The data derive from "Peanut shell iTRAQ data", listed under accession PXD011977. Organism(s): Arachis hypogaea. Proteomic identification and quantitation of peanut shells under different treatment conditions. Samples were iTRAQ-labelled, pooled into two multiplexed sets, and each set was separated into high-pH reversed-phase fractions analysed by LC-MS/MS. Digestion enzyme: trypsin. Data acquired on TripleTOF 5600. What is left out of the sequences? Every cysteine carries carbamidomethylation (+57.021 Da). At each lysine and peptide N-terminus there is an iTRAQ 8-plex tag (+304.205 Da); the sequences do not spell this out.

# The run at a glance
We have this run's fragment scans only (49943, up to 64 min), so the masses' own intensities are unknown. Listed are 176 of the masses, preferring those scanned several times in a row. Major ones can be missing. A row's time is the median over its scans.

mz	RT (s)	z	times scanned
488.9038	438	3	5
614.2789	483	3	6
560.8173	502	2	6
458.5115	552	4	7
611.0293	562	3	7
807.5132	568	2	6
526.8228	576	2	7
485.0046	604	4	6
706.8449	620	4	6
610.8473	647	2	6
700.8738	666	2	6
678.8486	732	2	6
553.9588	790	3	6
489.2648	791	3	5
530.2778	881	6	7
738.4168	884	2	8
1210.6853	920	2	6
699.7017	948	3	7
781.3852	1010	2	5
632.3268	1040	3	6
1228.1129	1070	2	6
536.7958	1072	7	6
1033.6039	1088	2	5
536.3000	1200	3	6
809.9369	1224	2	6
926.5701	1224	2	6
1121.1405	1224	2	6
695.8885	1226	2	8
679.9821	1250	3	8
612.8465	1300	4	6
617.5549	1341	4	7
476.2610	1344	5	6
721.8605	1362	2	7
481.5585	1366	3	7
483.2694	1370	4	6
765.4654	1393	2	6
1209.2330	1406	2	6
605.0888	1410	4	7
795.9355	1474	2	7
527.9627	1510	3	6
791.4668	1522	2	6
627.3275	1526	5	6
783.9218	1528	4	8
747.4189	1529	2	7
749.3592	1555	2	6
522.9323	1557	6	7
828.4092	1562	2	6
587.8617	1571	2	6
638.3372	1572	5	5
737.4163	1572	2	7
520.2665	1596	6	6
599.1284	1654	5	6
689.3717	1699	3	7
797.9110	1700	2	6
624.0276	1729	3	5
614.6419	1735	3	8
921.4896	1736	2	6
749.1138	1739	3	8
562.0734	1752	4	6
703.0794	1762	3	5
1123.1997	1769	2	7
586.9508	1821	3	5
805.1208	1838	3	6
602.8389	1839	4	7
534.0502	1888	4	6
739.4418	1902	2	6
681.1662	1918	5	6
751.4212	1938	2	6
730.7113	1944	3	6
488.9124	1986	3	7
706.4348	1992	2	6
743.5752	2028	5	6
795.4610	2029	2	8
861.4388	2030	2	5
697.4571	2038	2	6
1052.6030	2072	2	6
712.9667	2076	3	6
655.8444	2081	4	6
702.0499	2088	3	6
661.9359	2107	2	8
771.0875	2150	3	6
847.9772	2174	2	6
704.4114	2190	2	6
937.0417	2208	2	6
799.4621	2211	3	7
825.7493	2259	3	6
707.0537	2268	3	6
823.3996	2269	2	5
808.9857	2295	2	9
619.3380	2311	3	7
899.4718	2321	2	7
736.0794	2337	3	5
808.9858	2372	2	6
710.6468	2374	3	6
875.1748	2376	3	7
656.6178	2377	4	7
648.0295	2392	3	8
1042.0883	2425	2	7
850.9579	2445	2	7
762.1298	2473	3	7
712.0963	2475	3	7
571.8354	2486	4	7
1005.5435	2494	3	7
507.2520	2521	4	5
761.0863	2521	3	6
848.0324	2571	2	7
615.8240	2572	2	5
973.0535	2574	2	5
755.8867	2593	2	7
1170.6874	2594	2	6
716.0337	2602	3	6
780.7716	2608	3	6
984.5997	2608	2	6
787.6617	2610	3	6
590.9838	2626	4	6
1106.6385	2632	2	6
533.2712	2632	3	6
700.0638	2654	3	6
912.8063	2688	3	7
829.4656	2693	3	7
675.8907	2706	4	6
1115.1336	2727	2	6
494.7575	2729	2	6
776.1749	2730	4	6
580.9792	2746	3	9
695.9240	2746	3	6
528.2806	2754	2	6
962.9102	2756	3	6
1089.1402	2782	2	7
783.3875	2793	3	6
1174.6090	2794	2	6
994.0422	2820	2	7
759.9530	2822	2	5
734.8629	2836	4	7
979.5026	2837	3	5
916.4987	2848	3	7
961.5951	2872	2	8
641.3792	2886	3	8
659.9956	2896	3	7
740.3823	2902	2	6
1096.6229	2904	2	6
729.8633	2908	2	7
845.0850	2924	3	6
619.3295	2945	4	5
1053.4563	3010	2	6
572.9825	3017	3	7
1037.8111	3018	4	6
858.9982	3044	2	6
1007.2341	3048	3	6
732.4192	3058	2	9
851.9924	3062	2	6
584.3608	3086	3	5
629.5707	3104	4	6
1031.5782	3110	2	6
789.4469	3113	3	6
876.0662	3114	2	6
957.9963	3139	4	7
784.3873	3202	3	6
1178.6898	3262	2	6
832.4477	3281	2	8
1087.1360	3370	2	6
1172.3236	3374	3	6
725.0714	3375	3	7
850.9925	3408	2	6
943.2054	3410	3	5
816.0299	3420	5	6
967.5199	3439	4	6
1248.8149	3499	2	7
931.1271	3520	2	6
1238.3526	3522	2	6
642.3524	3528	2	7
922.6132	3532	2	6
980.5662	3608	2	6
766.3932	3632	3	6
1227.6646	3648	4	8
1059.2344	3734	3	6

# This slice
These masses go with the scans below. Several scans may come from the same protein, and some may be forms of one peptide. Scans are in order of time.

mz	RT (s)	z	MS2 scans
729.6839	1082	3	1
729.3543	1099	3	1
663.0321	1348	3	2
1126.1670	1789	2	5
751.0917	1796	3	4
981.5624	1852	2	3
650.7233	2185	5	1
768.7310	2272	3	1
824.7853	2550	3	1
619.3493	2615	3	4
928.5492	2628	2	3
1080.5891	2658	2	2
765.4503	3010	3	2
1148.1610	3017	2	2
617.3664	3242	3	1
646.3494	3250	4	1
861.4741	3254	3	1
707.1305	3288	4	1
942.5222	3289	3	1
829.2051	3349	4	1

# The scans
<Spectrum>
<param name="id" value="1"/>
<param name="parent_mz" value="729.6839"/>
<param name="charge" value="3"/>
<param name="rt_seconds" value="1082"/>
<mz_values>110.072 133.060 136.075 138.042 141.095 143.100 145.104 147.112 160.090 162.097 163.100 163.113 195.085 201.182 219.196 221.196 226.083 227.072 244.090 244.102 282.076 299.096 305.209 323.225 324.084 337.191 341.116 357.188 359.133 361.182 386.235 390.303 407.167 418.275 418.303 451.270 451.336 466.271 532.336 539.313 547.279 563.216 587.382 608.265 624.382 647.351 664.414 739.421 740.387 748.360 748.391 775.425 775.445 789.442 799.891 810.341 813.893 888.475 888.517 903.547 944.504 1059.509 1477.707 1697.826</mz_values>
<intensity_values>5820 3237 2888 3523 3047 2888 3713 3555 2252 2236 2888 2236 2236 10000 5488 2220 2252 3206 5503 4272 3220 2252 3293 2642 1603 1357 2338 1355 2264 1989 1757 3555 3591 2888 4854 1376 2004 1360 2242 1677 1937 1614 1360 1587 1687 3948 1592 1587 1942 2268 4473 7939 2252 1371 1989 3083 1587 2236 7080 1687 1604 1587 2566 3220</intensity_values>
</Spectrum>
Proposed peptide: IGGDQLPGDHSNMAIDQN via the M+1 peak (toss-up, 55%); alternatively IGGDQLPGDHSNMAIDQ(+0.98)N (long shot, 5%)
Deamidation and a 13C precursor both add about 1 Da.
Source protein: BRO1 domain-containing protein (Ahy_A02g009725, A0A445EHV3), if the peptide is right
What each peak is under the best match:
110.072 imm H
133.060 y1
244.090 y2-NH3
390.303 a1
407.167 PGDH internal
418.303 b1
532.336 b3
775.425 b5
813.893 b13^2+
888.517 b6
1477.707 b12-H2O
1697.826 b14

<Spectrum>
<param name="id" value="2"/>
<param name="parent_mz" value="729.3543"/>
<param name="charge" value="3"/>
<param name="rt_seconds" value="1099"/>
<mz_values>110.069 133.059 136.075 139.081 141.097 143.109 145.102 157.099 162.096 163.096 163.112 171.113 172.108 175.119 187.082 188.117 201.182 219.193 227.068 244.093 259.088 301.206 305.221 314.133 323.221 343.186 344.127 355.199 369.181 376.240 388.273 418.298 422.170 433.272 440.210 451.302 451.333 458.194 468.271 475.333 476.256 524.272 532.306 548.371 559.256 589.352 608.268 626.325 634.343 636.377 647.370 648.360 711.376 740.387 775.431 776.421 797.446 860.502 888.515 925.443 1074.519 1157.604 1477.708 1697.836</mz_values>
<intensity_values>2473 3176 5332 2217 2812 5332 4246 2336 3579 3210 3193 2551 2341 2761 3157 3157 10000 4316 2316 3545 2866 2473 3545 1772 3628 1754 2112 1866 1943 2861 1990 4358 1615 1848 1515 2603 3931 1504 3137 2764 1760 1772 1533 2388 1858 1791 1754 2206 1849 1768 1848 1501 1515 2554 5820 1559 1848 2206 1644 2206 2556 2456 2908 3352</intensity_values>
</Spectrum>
Proposed peptide: IGGDQLPGDHSNMAIDQN (very likely, 90%)
Source protein: BRO1 domain-containing protein (Ahy_A02g009725, A0A445EHV3)
What each peak is:
244.093 y2-NH3
418.298 b1
647.370 b4
775.431 b5
888.515 b6
1697.836 b14

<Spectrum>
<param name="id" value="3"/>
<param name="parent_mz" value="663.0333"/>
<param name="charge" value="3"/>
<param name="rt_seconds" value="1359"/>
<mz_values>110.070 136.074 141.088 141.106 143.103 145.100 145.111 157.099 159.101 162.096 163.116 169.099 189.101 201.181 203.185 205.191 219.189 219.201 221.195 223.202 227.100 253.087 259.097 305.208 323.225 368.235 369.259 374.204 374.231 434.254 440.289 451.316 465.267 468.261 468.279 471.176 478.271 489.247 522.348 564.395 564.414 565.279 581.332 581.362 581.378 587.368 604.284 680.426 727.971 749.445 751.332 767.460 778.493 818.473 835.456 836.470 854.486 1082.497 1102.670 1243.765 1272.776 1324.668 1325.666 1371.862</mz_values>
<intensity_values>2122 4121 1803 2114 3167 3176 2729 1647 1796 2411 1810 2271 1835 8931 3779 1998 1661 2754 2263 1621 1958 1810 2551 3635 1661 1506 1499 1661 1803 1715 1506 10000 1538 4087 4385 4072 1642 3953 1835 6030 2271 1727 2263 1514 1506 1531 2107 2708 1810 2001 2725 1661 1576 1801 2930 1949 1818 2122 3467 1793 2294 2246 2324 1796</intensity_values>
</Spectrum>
Proposed peptide: YIVSSPEEDVIK (near certain, 98%)
Source protein: AAA+ ATPase domain-containing protein (Ahy_A09g044176, A0A445BJM4)
What each peak is:
136.074 imm Y
440.289 a1
451.316 y1
468.279 b1
564.395 y2
581.362 b2
680.426 b3
749.445 b4-H2O
767.460 b4
778.493 y4
836.470 b5-H2O
854.486 b5
1324.668 b9
1325.666 b9 13C

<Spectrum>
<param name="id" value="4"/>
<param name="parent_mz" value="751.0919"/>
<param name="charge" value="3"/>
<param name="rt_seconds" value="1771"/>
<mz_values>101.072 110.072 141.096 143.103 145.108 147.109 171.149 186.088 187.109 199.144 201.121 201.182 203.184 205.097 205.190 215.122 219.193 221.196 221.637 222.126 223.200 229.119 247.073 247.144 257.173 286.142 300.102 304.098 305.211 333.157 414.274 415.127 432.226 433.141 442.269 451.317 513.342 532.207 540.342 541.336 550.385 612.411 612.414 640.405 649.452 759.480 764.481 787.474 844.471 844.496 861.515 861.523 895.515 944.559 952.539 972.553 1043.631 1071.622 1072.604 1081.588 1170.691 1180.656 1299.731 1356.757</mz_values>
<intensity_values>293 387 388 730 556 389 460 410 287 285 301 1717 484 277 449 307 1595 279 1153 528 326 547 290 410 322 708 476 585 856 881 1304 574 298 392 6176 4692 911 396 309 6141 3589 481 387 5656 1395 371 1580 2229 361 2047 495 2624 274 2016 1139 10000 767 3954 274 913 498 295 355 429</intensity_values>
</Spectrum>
Proposed peptide: HVVFGQVVEGMDVVK (near certain, 99%)
Source protein: Peptidyl-prolyl cis-trans isomerase (Ahy_A03g016268, A0A0A6ZDN9)
What each peak is:
110.072 imm H
171.149 VV-CO internal
186.088 GQ internal
199.144 VV internal
201.121 VE-CO internal
205.097 FG internal
221.637 b1^2+
229.119 VE internal
247.073 MD internal
247.144 VF internal
305.211 intact tag
333.157 FGQ internal
414.274 a1
432.226 VFGQ internal
442.269 b1
451.317 y1
513.342 a2
541.336 b2
550.385 y2
612.414 a3
640.405 b3
649.452 y3
759.480 a4
764.481 y4
787.474 b4
844.496 b5
895.515 y5
944.559 a6
952.539 y6
972.553 b6
1043.631 a7
1071.622 b7
1081.588 y7
1170.691 b8
1180.656 y8
1299.731 b9
1356.757 b10

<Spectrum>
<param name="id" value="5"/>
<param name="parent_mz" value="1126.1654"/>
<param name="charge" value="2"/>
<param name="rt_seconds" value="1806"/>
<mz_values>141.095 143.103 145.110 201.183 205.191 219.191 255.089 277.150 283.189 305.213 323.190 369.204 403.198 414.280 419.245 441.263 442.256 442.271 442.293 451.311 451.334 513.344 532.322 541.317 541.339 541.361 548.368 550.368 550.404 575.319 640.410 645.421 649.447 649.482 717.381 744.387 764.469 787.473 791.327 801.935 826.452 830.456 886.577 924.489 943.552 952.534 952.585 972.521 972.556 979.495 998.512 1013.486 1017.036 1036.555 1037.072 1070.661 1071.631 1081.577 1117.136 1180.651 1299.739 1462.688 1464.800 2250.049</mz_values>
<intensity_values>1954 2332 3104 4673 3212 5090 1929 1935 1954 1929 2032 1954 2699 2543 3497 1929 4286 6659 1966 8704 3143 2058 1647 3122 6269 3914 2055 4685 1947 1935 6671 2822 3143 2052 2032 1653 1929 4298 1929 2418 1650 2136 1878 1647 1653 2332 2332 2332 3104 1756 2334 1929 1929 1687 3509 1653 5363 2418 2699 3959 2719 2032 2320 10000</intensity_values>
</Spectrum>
Same neutral mass as scan 4, in a different charge state. Recurring here: scan 4's b7, b9, y1, y3, y4, y6, y7 and y8.
Proposed peptide: HVVFGQVVEGMDVVK (near certain, 99%)
Source protein: Peptidyl-prolyl cis-trans isomerase (Ahy_A03g016268, A0A0A6ZDN9)
What each peak is:
305.213 intact tag
414.280 a1
442.271 b1
451.311 y1
513.344 a2
541.339 b2
640.410 b3
649.447 y3
764.469 y4
787.473 b4
952.534 y6
972.556 b6
1071.631 b7
1081.577 y7
1117.136 precursor-H2O^2+
1180.651 y8
1299.739 b9
1464.800 y11

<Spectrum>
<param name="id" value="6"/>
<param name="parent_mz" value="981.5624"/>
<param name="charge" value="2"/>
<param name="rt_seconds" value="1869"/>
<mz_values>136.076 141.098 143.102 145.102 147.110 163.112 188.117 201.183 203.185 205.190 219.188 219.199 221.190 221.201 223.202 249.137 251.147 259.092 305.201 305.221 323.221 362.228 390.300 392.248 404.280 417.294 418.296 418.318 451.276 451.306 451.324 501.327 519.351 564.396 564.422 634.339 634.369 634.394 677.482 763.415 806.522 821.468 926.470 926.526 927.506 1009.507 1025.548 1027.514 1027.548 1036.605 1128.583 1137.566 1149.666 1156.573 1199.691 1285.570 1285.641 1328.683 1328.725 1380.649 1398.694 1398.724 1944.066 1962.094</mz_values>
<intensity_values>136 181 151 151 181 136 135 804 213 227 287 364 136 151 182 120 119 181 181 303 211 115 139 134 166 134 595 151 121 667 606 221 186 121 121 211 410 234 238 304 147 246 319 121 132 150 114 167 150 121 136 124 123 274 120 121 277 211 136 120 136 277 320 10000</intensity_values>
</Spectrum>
Proposed peptide: LTDEYTEELLK (near certain, 99%)
Source protein: CBM20 domain-containing protein (Ahy_B09g099418, A0A444XTP1)
What each peak is:
136.076 imm Y
390.300 a1
418.296 b1
451.324 y1
501.327 b2-H2O
519.351 b2
564.396 y2
634.369 b3
677.482 y3
763.415 b4
806.522 y4
926.470 b5
1009.507 b6-H2O
1027.514 b6
1036.605 y6
1156.573 b7
1199.691 y7
1328.725 y8
1398.694 b9
1962.094 precursor

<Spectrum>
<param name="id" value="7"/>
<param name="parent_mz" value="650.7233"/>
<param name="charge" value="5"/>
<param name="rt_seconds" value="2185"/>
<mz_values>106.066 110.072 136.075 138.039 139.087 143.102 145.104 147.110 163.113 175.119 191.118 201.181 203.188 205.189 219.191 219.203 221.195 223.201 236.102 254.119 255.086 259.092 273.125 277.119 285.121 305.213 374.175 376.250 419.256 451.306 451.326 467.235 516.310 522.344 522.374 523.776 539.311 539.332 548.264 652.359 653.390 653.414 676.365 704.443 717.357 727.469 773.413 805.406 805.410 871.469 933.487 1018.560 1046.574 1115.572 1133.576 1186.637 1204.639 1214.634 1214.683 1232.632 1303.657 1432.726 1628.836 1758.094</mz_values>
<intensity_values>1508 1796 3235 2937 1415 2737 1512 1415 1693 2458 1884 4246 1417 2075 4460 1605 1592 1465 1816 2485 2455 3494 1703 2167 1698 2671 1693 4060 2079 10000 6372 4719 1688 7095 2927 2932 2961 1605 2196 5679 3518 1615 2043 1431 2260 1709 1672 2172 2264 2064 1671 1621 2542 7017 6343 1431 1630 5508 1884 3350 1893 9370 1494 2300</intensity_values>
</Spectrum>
Proposed peptide: AYHEQLSVAEITNSAFEPSSMMAK (near certain, 99%)
Source protein: Tubulin alpha chain (Ahy_A07g033303, A0A445BU13)
What each peak is:
110.072 imm H
136.075 imm Y
277.119 FE internal
305.213 intact tag
376.250 b1
451.326 y1
467.235 b5^2+
523.776 b6^2+
539.311 b2
652.359 b9^2+
653.390 y3
676.365 b3
773.413 b11^2+
805.410 b4
871.469 y5
933.487 b5
1018.560 a6
1046.574 b6
1115.572 b7-H2O
1133.576 b7
1214.634 b8-H2O
1432.726 b10
1628.836 b12-H2O

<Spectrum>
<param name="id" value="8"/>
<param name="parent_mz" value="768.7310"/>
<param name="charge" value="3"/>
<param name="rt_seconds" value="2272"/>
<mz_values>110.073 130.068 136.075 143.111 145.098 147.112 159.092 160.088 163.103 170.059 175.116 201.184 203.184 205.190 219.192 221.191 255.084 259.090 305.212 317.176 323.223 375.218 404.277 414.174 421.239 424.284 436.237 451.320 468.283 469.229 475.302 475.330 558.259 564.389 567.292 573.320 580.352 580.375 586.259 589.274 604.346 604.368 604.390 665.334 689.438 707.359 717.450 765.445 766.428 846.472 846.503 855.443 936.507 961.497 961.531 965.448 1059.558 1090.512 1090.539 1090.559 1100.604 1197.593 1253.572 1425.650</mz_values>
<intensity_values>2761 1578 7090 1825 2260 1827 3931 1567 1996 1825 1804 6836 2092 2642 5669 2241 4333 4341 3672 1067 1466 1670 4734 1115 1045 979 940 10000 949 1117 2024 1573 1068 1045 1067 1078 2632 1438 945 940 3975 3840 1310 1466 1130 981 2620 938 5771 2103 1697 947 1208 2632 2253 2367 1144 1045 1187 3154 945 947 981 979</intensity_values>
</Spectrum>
Proposed peptide: VAELEDEYN(+0.98)GIWEK (likely, 80%); alternatively VAELEDEYNGIWEK via the M+1 peak (long shot, 10%)
Deamidation and a 13C precursor both add about 1 Da.
Source protein: AAA+ ATPase domain-containing protein (Ahy_A09g044176, A0A445BJM4)
What each peak is under the best match:
136.075 imm Y
159.092 imm W
305.212 intact tag
375.218 y3-NH3^2+
404.277 b1
451.320 y1
580.352 y2
604.368 b3
717.450 b4
766.428 y3
846.472 b5
961.531 b6
1090.559 b7
1197.593 y7-NH3
1425.650 b10

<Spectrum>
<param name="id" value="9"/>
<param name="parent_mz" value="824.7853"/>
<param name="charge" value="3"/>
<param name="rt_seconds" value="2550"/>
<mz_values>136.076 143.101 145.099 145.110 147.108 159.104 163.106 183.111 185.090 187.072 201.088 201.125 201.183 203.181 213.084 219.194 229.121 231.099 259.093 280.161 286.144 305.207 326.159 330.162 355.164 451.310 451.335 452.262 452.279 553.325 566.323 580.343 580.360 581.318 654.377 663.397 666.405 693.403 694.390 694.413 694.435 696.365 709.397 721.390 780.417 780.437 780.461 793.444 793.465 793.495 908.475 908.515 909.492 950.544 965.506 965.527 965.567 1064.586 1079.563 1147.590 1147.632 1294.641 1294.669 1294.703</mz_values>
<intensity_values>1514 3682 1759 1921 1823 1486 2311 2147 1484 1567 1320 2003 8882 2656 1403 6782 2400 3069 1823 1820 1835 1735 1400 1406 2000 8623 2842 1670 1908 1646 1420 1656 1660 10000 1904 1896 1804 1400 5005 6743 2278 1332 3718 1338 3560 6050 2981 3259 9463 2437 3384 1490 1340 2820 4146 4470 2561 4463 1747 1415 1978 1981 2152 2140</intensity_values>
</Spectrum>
Proposed peptide: FEIVN(+0.98)GVTEVEGIAEEK (near certain, 98%)
Source protein: Nucleosome assembly protein (Ahy_A01g001634, A0A445EPA3)
What each peak is:
330.162 VTE internal
451.310 y1
452.279 b1
553.325 a2
580.360 y2
581.318 b2
666.405 a3
694.413 b3
696.365 y10-NH3^2+
709.397 y3
780.437 y4
793.465 b4
908.515 b5
950.544 y6
965.527 b6
1064.586 b7
1147.632 b8-H2O
1294.669 b9

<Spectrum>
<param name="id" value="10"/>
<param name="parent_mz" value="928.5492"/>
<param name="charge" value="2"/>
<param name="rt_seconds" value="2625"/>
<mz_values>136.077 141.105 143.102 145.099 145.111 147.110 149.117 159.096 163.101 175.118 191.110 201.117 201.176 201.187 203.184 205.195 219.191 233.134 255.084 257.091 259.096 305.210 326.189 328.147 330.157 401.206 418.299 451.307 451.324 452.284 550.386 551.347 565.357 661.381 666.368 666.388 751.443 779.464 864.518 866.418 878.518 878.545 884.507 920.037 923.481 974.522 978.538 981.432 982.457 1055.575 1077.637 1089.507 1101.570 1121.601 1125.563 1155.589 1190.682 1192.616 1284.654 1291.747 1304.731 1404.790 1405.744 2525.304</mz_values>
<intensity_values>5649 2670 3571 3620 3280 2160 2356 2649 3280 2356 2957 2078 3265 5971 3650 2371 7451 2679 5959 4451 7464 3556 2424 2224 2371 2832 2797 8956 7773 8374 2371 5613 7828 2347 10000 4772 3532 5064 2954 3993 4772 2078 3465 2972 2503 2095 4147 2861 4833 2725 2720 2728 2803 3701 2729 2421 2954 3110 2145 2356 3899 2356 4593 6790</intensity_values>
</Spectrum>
Proposed peptide: FVDLVNEAVNK (near certain, 99%)
Source protein: Tripeptidyl-peptidase 2 (Ahy_A09g042494, A0A445BG52)
What each peak is:
305.210 intact tag
451.324 y1
452.284 b1
551.347 b2
565.357 y2
666.368 b3
779.464 b4
864.518 y5
878.518 b5
920.037 precursor-NH3^2+
978.538 y6
1077.637 y7
1121.601 b7
1190.682 y8
1404.790 y10
1405.744 b10

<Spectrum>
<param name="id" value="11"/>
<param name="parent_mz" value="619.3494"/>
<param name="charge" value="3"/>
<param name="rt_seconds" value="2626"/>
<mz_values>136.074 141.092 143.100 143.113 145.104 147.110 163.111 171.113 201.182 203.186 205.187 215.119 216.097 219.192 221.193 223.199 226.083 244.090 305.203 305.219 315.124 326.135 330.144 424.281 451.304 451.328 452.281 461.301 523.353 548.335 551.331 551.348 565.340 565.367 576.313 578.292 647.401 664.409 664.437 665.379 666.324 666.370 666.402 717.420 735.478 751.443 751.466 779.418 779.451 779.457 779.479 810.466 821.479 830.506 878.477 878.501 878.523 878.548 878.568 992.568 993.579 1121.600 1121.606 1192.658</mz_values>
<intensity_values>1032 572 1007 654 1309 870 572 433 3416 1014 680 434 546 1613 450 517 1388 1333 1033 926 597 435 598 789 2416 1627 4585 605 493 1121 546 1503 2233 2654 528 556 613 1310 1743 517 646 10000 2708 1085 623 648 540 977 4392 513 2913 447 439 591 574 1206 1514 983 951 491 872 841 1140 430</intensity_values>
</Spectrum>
The same neutral mass as scan 10, at another charge and at about the same time. Recurring here: scan 10's b1, b2, b3, b4, b5, b7 and y2.
Proposed peptide: FVDLVNEAVNK (near certain, 99%)
Source protein: Tripeptidyl-peptidase 2 (Ahy_A09g042494, A0A445BG52)
What each peak is:
424.281 a1
452.281 b1
523.353 a2
548.335 y2-NH3
551.348 b2
565.367 y2
647.401 y3-NH3
664.437 y3
666.370 b3
735.478 y4
751.466 a4
779.457 b4
878.523 b5
992.568 b6
1121.606 b7
1192.658 b8

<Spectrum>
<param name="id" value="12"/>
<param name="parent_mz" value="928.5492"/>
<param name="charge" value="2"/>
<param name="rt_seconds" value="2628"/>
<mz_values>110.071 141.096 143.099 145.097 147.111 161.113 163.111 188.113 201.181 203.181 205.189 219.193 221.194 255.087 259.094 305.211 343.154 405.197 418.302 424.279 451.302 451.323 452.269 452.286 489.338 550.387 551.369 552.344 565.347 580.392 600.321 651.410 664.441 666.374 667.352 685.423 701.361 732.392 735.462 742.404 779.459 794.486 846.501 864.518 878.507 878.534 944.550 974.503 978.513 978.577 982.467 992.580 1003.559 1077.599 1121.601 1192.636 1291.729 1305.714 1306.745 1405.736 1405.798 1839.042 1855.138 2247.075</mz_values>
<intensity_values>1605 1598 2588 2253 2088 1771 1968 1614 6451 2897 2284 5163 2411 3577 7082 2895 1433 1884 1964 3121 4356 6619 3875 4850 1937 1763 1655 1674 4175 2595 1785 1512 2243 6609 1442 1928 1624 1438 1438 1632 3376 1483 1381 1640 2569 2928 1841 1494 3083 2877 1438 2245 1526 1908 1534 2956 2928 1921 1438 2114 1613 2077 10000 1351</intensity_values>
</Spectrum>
Same precursor as scan 10 and at about the same time. Recurring here: that scan's b1, b3, b4, b5, b7, b10, y1 and y5.
Proposed peptide: FVDLVNEAVNK (near certain, 99%)
Source protein: Tripeptidyl-peptidase 2 (Ahy_A09g042494, A0A445BG52)
What each peak is:
305.211 intact tag
424.279 a1
451.323 y1
452.286 b1
664.441 y3
666.374 b3
735.462 y4
779.459 b4
846.501 y5-H2O
864.518 y5
878.534 b5
992.580 b6
1077.599 y7
1121.601 b7
1192.636 b8
1291.729 b9
1305.714 y9
1405.736 b10

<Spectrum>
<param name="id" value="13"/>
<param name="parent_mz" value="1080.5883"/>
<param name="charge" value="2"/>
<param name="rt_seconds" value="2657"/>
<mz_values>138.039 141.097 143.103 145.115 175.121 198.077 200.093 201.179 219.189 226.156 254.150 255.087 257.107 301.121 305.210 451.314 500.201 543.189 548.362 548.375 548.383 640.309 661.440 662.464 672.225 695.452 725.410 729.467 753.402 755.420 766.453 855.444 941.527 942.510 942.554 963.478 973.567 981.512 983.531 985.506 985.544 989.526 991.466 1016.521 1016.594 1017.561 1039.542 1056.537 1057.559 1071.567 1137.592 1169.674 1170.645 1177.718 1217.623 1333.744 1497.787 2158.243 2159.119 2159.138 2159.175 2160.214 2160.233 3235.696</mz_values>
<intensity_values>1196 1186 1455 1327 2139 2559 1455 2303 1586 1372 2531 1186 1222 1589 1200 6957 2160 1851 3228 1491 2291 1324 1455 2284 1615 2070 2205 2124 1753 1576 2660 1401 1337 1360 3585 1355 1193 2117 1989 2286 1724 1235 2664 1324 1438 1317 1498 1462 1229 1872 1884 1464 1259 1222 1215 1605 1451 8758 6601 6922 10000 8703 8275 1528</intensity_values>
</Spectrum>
Proposed peptide: DQVCALLAGGGYAEK (toss-up, 40%); alternatively YHFRMPPYYTLVLR (long shot, 15%)
The evidence is split between these peptides.
Source protein: Enoyl reductase (ER) domain-containing protein (Ahy_B10g100987, A0A444WY58), if the peptide is right
What each peak is under the best match:
305.210 intact tag
451.314 y1
985.544 y7
1039.542 y8-NH3
1071.567 precursor-H2O^2+

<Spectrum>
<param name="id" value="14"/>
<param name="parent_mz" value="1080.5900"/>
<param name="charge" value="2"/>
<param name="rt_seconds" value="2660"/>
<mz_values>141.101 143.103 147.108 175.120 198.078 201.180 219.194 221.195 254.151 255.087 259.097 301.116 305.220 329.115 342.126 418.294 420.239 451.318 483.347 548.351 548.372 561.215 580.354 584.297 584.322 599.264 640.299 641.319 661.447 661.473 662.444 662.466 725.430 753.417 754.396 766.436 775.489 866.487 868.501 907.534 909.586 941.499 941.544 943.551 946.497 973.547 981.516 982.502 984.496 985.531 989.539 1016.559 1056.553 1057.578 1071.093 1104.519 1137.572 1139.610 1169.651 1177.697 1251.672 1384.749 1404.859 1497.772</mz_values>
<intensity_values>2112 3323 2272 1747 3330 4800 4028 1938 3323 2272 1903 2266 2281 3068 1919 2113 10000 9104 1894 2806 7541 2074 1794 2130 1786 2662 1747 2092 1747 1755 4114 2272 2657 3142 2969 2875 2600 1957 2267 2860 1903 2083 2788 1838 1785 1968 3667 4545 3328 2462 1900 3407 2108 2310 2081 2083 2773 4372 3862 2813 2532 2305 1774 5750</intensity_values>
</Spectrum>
Proposed peptide: DQVCALLAGGGYAEK (toss-up, 60%)
Source protein: Enoyl reductase (ER) domain-containing protein (Ahy_B10g100987, A0A444WY58), if the peptide is right
What each peak is:
420.239 b1
451.318 y1
580.354 y2
985.531 y7
1056.553 y8
1169.651 y9

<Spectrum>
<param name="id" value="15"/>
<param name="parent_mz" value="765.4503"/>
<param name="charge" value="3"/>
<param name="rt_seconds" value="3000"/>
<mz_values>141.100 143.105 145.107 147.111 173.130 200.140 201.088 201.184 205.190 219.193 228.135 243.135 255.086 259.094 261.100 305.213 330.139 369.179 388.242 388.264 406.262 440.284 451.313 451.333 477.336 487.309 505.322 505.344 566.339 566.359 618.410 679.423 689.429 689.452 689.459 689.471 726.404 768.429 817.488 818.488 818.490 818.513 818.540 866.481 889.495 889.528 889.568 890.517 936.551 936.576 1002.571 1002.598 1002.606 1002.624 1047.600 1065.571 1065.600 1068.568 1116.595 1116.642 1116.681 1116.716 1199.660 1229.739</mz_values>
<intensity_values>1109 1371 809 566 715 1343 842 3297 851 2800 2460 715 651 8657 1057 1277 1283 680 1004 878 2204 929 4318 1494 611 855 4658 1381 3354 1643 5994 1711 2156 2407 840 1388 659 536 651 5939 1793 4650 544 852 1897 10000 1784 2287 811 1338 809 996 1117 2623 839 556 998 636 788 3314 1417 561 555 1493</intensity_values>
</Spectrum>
Proposed peptide: TVLAEAINIEGLSLDK (near certain, 99%)
Source protein: Eukaryotic translation initiation factor 3 subunit K (Ahy_A01g001759, A0A445EPC0)
What each peak is:
200.140 IN-CO internal
201.088 AE internal
228.135 IN internal
243.135 IE internal
305.213 intact tag
406.262 b1
440.284 y5^2+
451.313 y1
477.336 a2
487.309 b2-H2O
505.322 b2
566.339 y2
618.410 b3
679.423 y3
689.452 b4
818.490 b5
889.528 b6
936.551 y15-NH3^2+
936.576 y6
1002.606 b7
1047.600 y7-H2O
1065.600 y7
1116.642 b8
1229.739 b9

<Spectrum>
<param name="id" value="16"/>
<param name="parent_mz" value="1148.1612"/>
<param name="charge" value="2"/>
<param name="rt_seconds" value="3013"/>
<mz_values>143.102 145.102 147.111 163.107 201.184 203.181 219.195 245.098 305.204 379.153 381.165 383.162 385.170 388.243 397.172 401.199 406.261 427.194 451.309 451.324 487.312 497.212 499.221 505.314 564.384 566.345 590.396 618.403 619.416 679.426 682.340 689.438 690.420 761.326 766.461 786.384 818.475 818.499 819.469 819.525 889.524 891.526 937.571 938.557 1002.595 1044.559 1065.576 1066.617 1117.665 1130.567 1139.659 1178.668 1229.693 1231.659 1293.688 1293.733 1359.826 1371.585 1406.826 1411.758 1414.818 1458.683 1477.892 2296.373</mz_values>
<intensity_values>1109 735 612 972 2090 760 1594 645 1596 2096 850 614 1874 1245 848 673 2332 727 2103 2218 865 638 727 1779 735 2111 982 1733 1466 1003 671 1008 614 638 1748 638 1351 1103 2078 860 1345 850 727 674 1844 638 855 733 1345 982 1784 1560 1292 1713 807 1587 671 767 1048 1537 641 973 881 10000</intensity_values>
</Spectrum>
Relative to scan 15, the neutral mass is about 0.98 Da heavier. The peaks in common include scan 15's b3, b4, b5, b6, b7, y1, y2 and y3.
Proposed peptide: TVLAEAIN(+0.98)IEGLSLDK (toss-up, 50%); alternatively TVLAEAINIEGLSLDK via the M+1 peak (toss-up, 40%)
Deamidation and a 13C precursor both add about 1 Da.
Source protein: Eukaryotic translation initiation factor 3 subunit K (Ahy_A01g001759, A0A445EPC0)
What each peak is under the best match:
406.261 b1
451.324 y1
487.312 b2-H2O
566.345 y2
618.403 b3
679.426 y3
689.438 b4
766.461 y4
818.499 b5
889.524 b6
1002.595 b7
1139.659 precursor-NH3^2+
1293.733 y9
1406.826 y10

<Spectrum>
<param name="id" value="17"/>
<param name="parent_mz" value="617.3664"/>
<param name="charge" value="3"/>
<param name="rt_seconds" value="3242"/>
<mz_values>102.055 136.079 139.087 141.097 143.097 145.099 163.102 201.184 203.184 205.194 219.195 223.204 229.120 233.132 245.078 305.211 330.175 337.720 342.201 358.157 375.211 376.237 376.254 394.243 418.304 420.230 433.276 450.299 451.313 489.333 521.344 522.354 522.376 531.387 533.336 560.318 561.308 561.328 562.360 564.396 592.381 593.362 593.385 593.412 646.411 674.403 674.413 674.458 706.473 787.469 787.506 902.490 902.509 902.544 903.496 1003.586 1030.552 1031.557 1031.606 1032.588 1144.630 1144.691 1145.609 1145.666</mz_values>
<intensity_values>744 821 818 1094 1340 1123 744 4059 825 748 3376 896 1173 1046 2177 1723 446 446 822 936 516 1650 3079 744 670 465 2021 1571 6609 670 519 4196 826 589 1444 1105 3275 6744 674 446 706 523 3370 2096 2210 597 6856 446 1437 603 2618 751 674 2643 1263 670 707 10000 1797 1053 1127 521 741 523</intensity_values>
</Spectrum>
Proposed peptide: AGQIIDEILAAK (near certain, 99%)
Source protein: AAA+ ATPase domain-containing protein (Ahy_A09g044176, A0A445BJM4)
What each peak is:
102.055 imm E
229.120 ID internal
305.211 intact tag
342.201 IID internal
358.157 IDE internal
376.254 b1
433.276 b2
451.313 y1
522.354 y2
533.336 a3
561.328 b3
593.385 y3
674.413 b4
706.473 y4
787.506 b5
902.509 b6
1031.557 b7
1144.630 b8

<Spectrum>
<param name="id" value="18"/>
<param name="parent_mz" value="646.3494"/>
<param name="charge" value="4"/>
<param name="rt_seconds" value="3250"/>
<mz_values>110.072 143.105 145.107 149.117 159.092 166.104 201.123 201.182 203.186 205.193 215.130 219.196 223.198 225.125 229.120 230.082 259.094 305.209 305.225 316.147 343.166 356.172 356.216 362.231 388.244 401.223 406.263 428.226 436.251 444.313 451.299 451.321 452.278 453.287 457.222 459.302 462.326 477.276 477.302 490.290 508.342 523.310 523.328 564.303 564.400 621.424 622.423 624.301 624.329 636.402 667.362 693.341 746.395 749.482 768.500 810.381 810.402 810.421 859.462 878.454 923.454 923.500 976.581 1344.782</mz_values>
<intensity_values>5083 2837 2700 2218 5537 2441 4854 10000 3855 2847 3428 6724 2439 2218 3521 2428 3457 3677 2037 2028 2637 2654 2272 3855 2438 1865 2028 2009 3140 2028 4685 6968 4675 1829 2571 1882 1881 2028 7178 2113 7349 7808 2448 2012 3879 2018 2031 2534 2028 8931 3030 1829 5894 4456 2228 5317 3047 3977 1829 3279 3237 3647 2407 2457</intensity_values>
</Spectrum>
Proposed peptide: TAM(+15.99)ADLVLDNLEAHFLGK (near certain, 99%)
Source protein: glyoxylate reductase (NADP(+)) (Ahy_B09g094879, A0A444XCB6)
What each peak is:
110.072 imm H
406.263 b1
451.321 y1
453.287 y5^2+
477.302 b2
508.342 y2
621.424 y3
624.329 b3
768.500 y4
810.402 b5
923.500 b6
976.581 y6

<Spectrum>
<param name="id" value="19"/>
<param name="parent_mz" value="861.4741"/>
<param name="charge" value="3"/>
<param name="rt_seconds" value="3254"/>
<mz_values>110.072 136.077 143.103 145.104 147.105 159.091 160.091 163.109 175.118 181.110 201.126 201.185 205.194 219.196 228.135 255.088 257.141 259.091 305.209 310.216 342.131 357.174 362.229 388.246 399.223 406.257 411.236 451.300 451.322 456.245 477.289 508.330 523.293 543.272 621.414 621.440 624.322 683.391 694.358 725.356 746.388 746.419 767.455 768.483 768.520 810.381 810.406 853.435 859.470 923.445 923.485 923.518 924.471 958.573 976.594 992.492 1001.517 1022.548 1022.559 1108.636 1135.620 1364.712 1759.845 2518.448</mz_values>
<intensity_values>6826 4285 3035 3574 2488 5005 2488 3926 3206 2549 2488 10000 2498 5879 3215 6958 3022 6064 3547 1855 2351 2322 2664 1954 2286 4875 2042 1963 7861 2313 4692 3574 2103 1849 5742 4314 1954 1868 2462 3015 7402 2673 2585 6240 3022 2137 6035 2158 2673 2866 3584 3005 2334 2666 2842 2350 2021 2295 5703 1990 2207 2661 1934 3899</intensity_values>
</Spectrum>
Same neutral mass as scan 18, at another charge and at about the same time. The peaks in common include scan 18's b3, b5, b6, y1, y2, y3, y4 and y6.
Proposed peptide: TAM(+15.99)ADLVLDNLEAHFLGK (near certain, 99%)
Source protein: glyoxylate reductase (NADP(+)) (Ahy_B09g094879, A0A444XCB6)
What each peak is:
110.072 imm H
305.209 intact tag
357.174 NLE internal
399.223 ADLV internal
406.257 b1
451.322 y1
456.245 LDNL internal
477.289 b2
508.330 y2
621.414 y3
624.322 b3
746.388 b5-CH4SO
768.483 y4
810.406 b5
859.470 b6-CH4SO
923.485 b6
976.594 y6
1022.548 b7
1135.620 b8
1364.712 b10

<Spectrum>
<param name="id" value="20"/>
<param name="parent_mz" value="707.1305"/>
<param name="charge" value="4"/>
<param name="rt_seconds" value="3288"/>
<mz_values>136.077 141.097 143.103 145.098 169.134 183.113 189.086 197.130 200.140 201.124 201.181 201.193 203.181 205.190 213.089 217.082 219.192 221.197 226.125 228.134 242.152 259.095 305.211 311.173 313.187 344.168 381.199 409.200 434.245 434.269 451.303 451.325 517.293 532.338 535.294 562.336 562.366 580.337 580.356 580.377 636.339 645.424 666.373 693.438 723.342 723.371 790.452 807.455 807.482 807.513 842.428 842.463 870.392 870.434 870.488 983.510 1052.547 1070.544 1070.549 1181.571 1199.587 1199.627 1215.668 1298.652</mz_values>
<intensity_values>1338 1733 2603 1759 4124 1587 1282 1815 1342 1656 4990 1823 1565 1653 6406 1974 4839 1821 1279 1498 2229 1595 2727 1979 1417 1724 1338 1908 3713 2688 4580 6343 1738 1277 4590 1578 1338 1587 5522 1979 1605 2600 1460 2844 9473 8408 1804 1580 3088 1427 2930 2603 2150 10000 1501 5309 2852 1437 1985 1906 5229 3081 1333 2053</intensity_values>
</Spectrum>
Proposed peptide: ETMGFLSEVLQAPDPVNLEK (near certain, 99%)
Source protein: Sucrose synthase (Ahy_A03g011257, A0A445DQ72)
What each peak is:
305.211 intact tag
313.187 LQA internal
434.245 b1
451.325 y1
517.293 b2-H2O
535.294 b2
562.336 y2-H2O
580.356 y2
693.438 y3
723.371 b4
790.452 y4-NH3
807.482 y4
842.428 a5
870.434 b5
983.510 b6
1052.547 b7-H2O
1070.549 b7
1181.571 b8-H2O
1199.587 b8
1215.668 y8
1298.652 b9

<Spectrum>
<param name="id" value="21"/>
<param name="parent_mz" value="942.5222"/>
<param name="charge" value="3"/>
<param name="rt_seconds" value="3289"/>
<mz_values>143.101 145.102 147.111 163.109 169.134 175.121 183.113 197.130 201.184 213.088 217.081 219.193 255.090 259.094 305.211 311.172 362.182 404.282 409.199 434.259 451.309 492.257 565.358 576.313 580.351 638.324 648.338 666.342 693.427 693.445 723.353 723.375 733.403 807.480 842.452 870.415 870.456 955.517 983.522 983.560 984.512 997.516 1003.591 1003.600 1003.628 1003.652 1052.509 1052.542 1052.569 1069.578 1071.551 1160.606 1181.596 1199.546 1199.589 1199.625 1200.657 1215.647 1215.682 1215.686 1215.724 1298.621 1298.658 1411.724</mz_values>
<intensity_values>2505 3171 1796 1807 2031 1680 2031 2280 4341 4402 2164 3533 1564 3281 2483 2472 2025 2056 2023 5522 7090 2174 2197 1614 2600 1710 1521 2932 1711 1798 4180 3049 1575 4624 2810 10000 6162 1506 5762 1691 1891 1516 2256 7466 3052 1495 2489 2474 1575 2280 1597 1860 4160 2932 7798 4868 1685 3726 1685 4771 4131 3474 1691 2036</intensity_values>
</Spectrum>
The same neutral mass as scan 20, in a different charge state and at about the same time. Recurring here: that scan's b4, b6, b8, b9, y2, y3, y4 and y8.
Proposed peptide: ETMGFLSEVLQAPDPVNLEK (near certain, 99%)
Source protein: Sucrose synthase (Ahy_A03g011257, A0A445DQ72)
What each peak is:
305.211 intact tag
311.172 PVN internal
434.259 b1
580.351 y2
648.338 b3-H2O
666.342 b3
693.445 y3
723.375 b4
807.480 y4
955.517 a6
983.522 b6
1003.600 y6
1052.542 b7-H2O
1181.596 b8-H2O
1199.589 b8
1215.686 y8
1298.658 b9
1411.724 b10

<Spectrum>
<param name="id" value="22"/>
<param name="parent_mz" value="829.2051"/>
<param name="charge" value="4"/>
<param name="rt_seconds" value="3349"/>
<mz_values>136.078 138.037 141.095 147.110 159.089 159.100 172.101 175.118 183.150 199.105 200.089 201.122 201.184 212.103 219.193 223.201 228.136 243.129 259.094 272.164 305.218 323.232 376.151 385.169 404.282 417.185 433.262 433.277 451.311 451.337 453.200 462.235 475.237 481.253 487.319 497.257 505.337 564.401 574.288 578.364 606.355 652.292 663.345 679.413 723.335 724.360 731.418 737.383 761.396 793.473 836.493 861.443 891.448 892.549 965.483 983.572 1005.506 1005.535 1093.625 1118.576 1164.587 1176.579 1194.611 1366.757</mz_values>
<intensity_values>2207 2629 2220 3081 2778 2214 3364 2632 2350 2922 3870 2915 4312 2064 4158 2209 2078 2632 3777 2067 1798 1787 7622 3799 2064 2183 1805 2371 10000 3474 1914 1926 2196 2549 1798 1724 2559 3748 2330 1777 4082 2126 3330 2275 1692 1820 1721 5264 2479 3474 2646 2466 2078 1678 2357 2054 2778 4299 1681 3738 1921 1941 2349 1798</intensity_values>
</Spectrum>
Proposed peptide: PGFMVEGATLETVTPIPYDVVNDLK (very likely, 90%)
Source protein: 60S ribosomal protein (Ahy_B06g080446, A0A444YI37)
What each peak is:
136.078 imm Y
376.151 PYD internal
451.311 y1
564.401 y2
574.288 PYDVV internal
578.364 a3
606.355 b3
731.418 y10-H2O^2+
737.383 b4
793.473 y4
892.549 y5
1194.611 b9
1366.757 y9

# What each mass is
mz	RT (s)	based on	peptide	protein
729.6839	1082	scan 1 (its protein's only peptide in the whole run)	IGGDQLPGDHSNMAIDQN via the M+1 peak (uncertain)	BRO1 domain-containing protein (A0A445EHV3), if the peptide is right (rests on one peptide)
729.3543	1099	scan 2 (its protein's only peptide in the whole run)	IGGDQLPGDHSNMAIDQN	BRO1 domain-containing protein (A0A445EHV3) (rests on one peptide)
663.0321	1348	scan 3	YIVSSPEEDVIK	AAA+ ATPase domain-containing protein (A0A445BJM4)
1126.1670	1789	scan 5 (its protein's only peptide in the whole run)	HVVFGQVVEGMDVVK	Peptidyl-prolyl cis-trans isomerase (A0A0A6ZDN9) (rests on one peptide)
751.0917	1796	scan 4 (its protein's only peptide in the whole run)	HVVFGQVVEGMDVVK	Peptidyl-prolyl cis-trans isomerase (A0A0A6ZDN9) (rests on one peptide)
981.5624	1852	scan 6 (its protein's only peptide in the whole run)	LTDEYTEELLK	CBM20 domain-containing protein (A0A444XTP1) (rests on one peptide)
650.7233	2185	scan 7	AYHEQLSVAEITNSAFEPSSMMAK	Tubulin alpha chain (A0A445BU13)
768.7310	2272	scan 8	VAELEDEYN(+0.98)GIWEK (uncertain)	AAA+ ATPase domain-containing protein (A0A445BJM4)
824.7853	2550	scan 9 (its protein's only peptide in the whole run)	FEIVN(+0.98)GVTEVEGIAEEK	Nucleosome assembly protein (A0A445EPA3) (rests on one peptide)
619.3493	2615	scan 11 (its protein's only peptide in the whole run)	FVDLVNEAVNK	Tripeptidyl-peptidase 2 (A0A445BG52) (rests on one peptide)
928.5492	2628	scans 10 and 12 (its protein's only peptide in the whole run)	FVDLVNEAVNK	Tripeptidyl-peptidase 2 (A0A445BG52) (rests on one peptide)
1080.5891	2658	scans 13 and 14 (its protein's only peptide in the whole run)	DQVCALLAGGGYAEK (uncertain)	Enoyl reductase (ER) domain-containing protein (A0A444WY58), if the peptide is right (rests on one peptide)
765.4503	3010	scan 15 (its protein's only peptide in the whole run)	TVLAEAINIEGLSLDK	Eukaryotic translation initiation factor 3 subunit K (A0A445EPC0) (rests on one peptide)
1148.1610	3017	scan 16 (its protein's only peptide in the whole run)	TVLAEAIN(+0.98)IEGLSLDK (uncertain)	Eukaryotic translation initiation factor 3 subunit K (A0A445EPC0) (rests on one peptide)
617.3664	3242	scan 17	AGQIIDEILAAK	AAA+ ATPase domain-containing protein (A0A445BJM4)
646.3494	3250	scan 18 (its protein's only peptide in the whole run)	TAM(+15.99)ADLVLDNLEAHFLGK	glyoxylate reductase (NADP(+)) (A0A444XCB6) (rests on one peptide)
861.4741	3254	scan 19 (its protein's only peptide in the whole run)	TAM(+15.99)ADLVLDNLEAHFLGK	glyoxylate reductase (NADP(+)) (A0A444XCB6) (rests on one peptide)
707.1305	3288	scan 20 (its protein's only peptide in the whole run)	ETMGFLSEVLQAPDPVNLEK	Sucrose synthase (A0A445DQ72) (rests on one peptide)
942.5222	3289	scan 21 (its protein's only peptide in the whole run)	ETMGFLSEVLQAPDPVNLEK	Sucrose synthase (A0A445DQ72) (rests on one peptide)
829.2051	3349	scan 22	PGFMVEGATLETVTPIPYDVVNDLK	60S ribosomal protein (A0A444YI37)

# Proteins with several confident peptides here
- Scans 3, 8 and 17: 3 peptides of AAA+ ATPase domain-containing protein (Ahy_A09g044176, A0A445BJM4). These scans cover residues 197-208, 238-251 and 386-397 of its 1284 residues.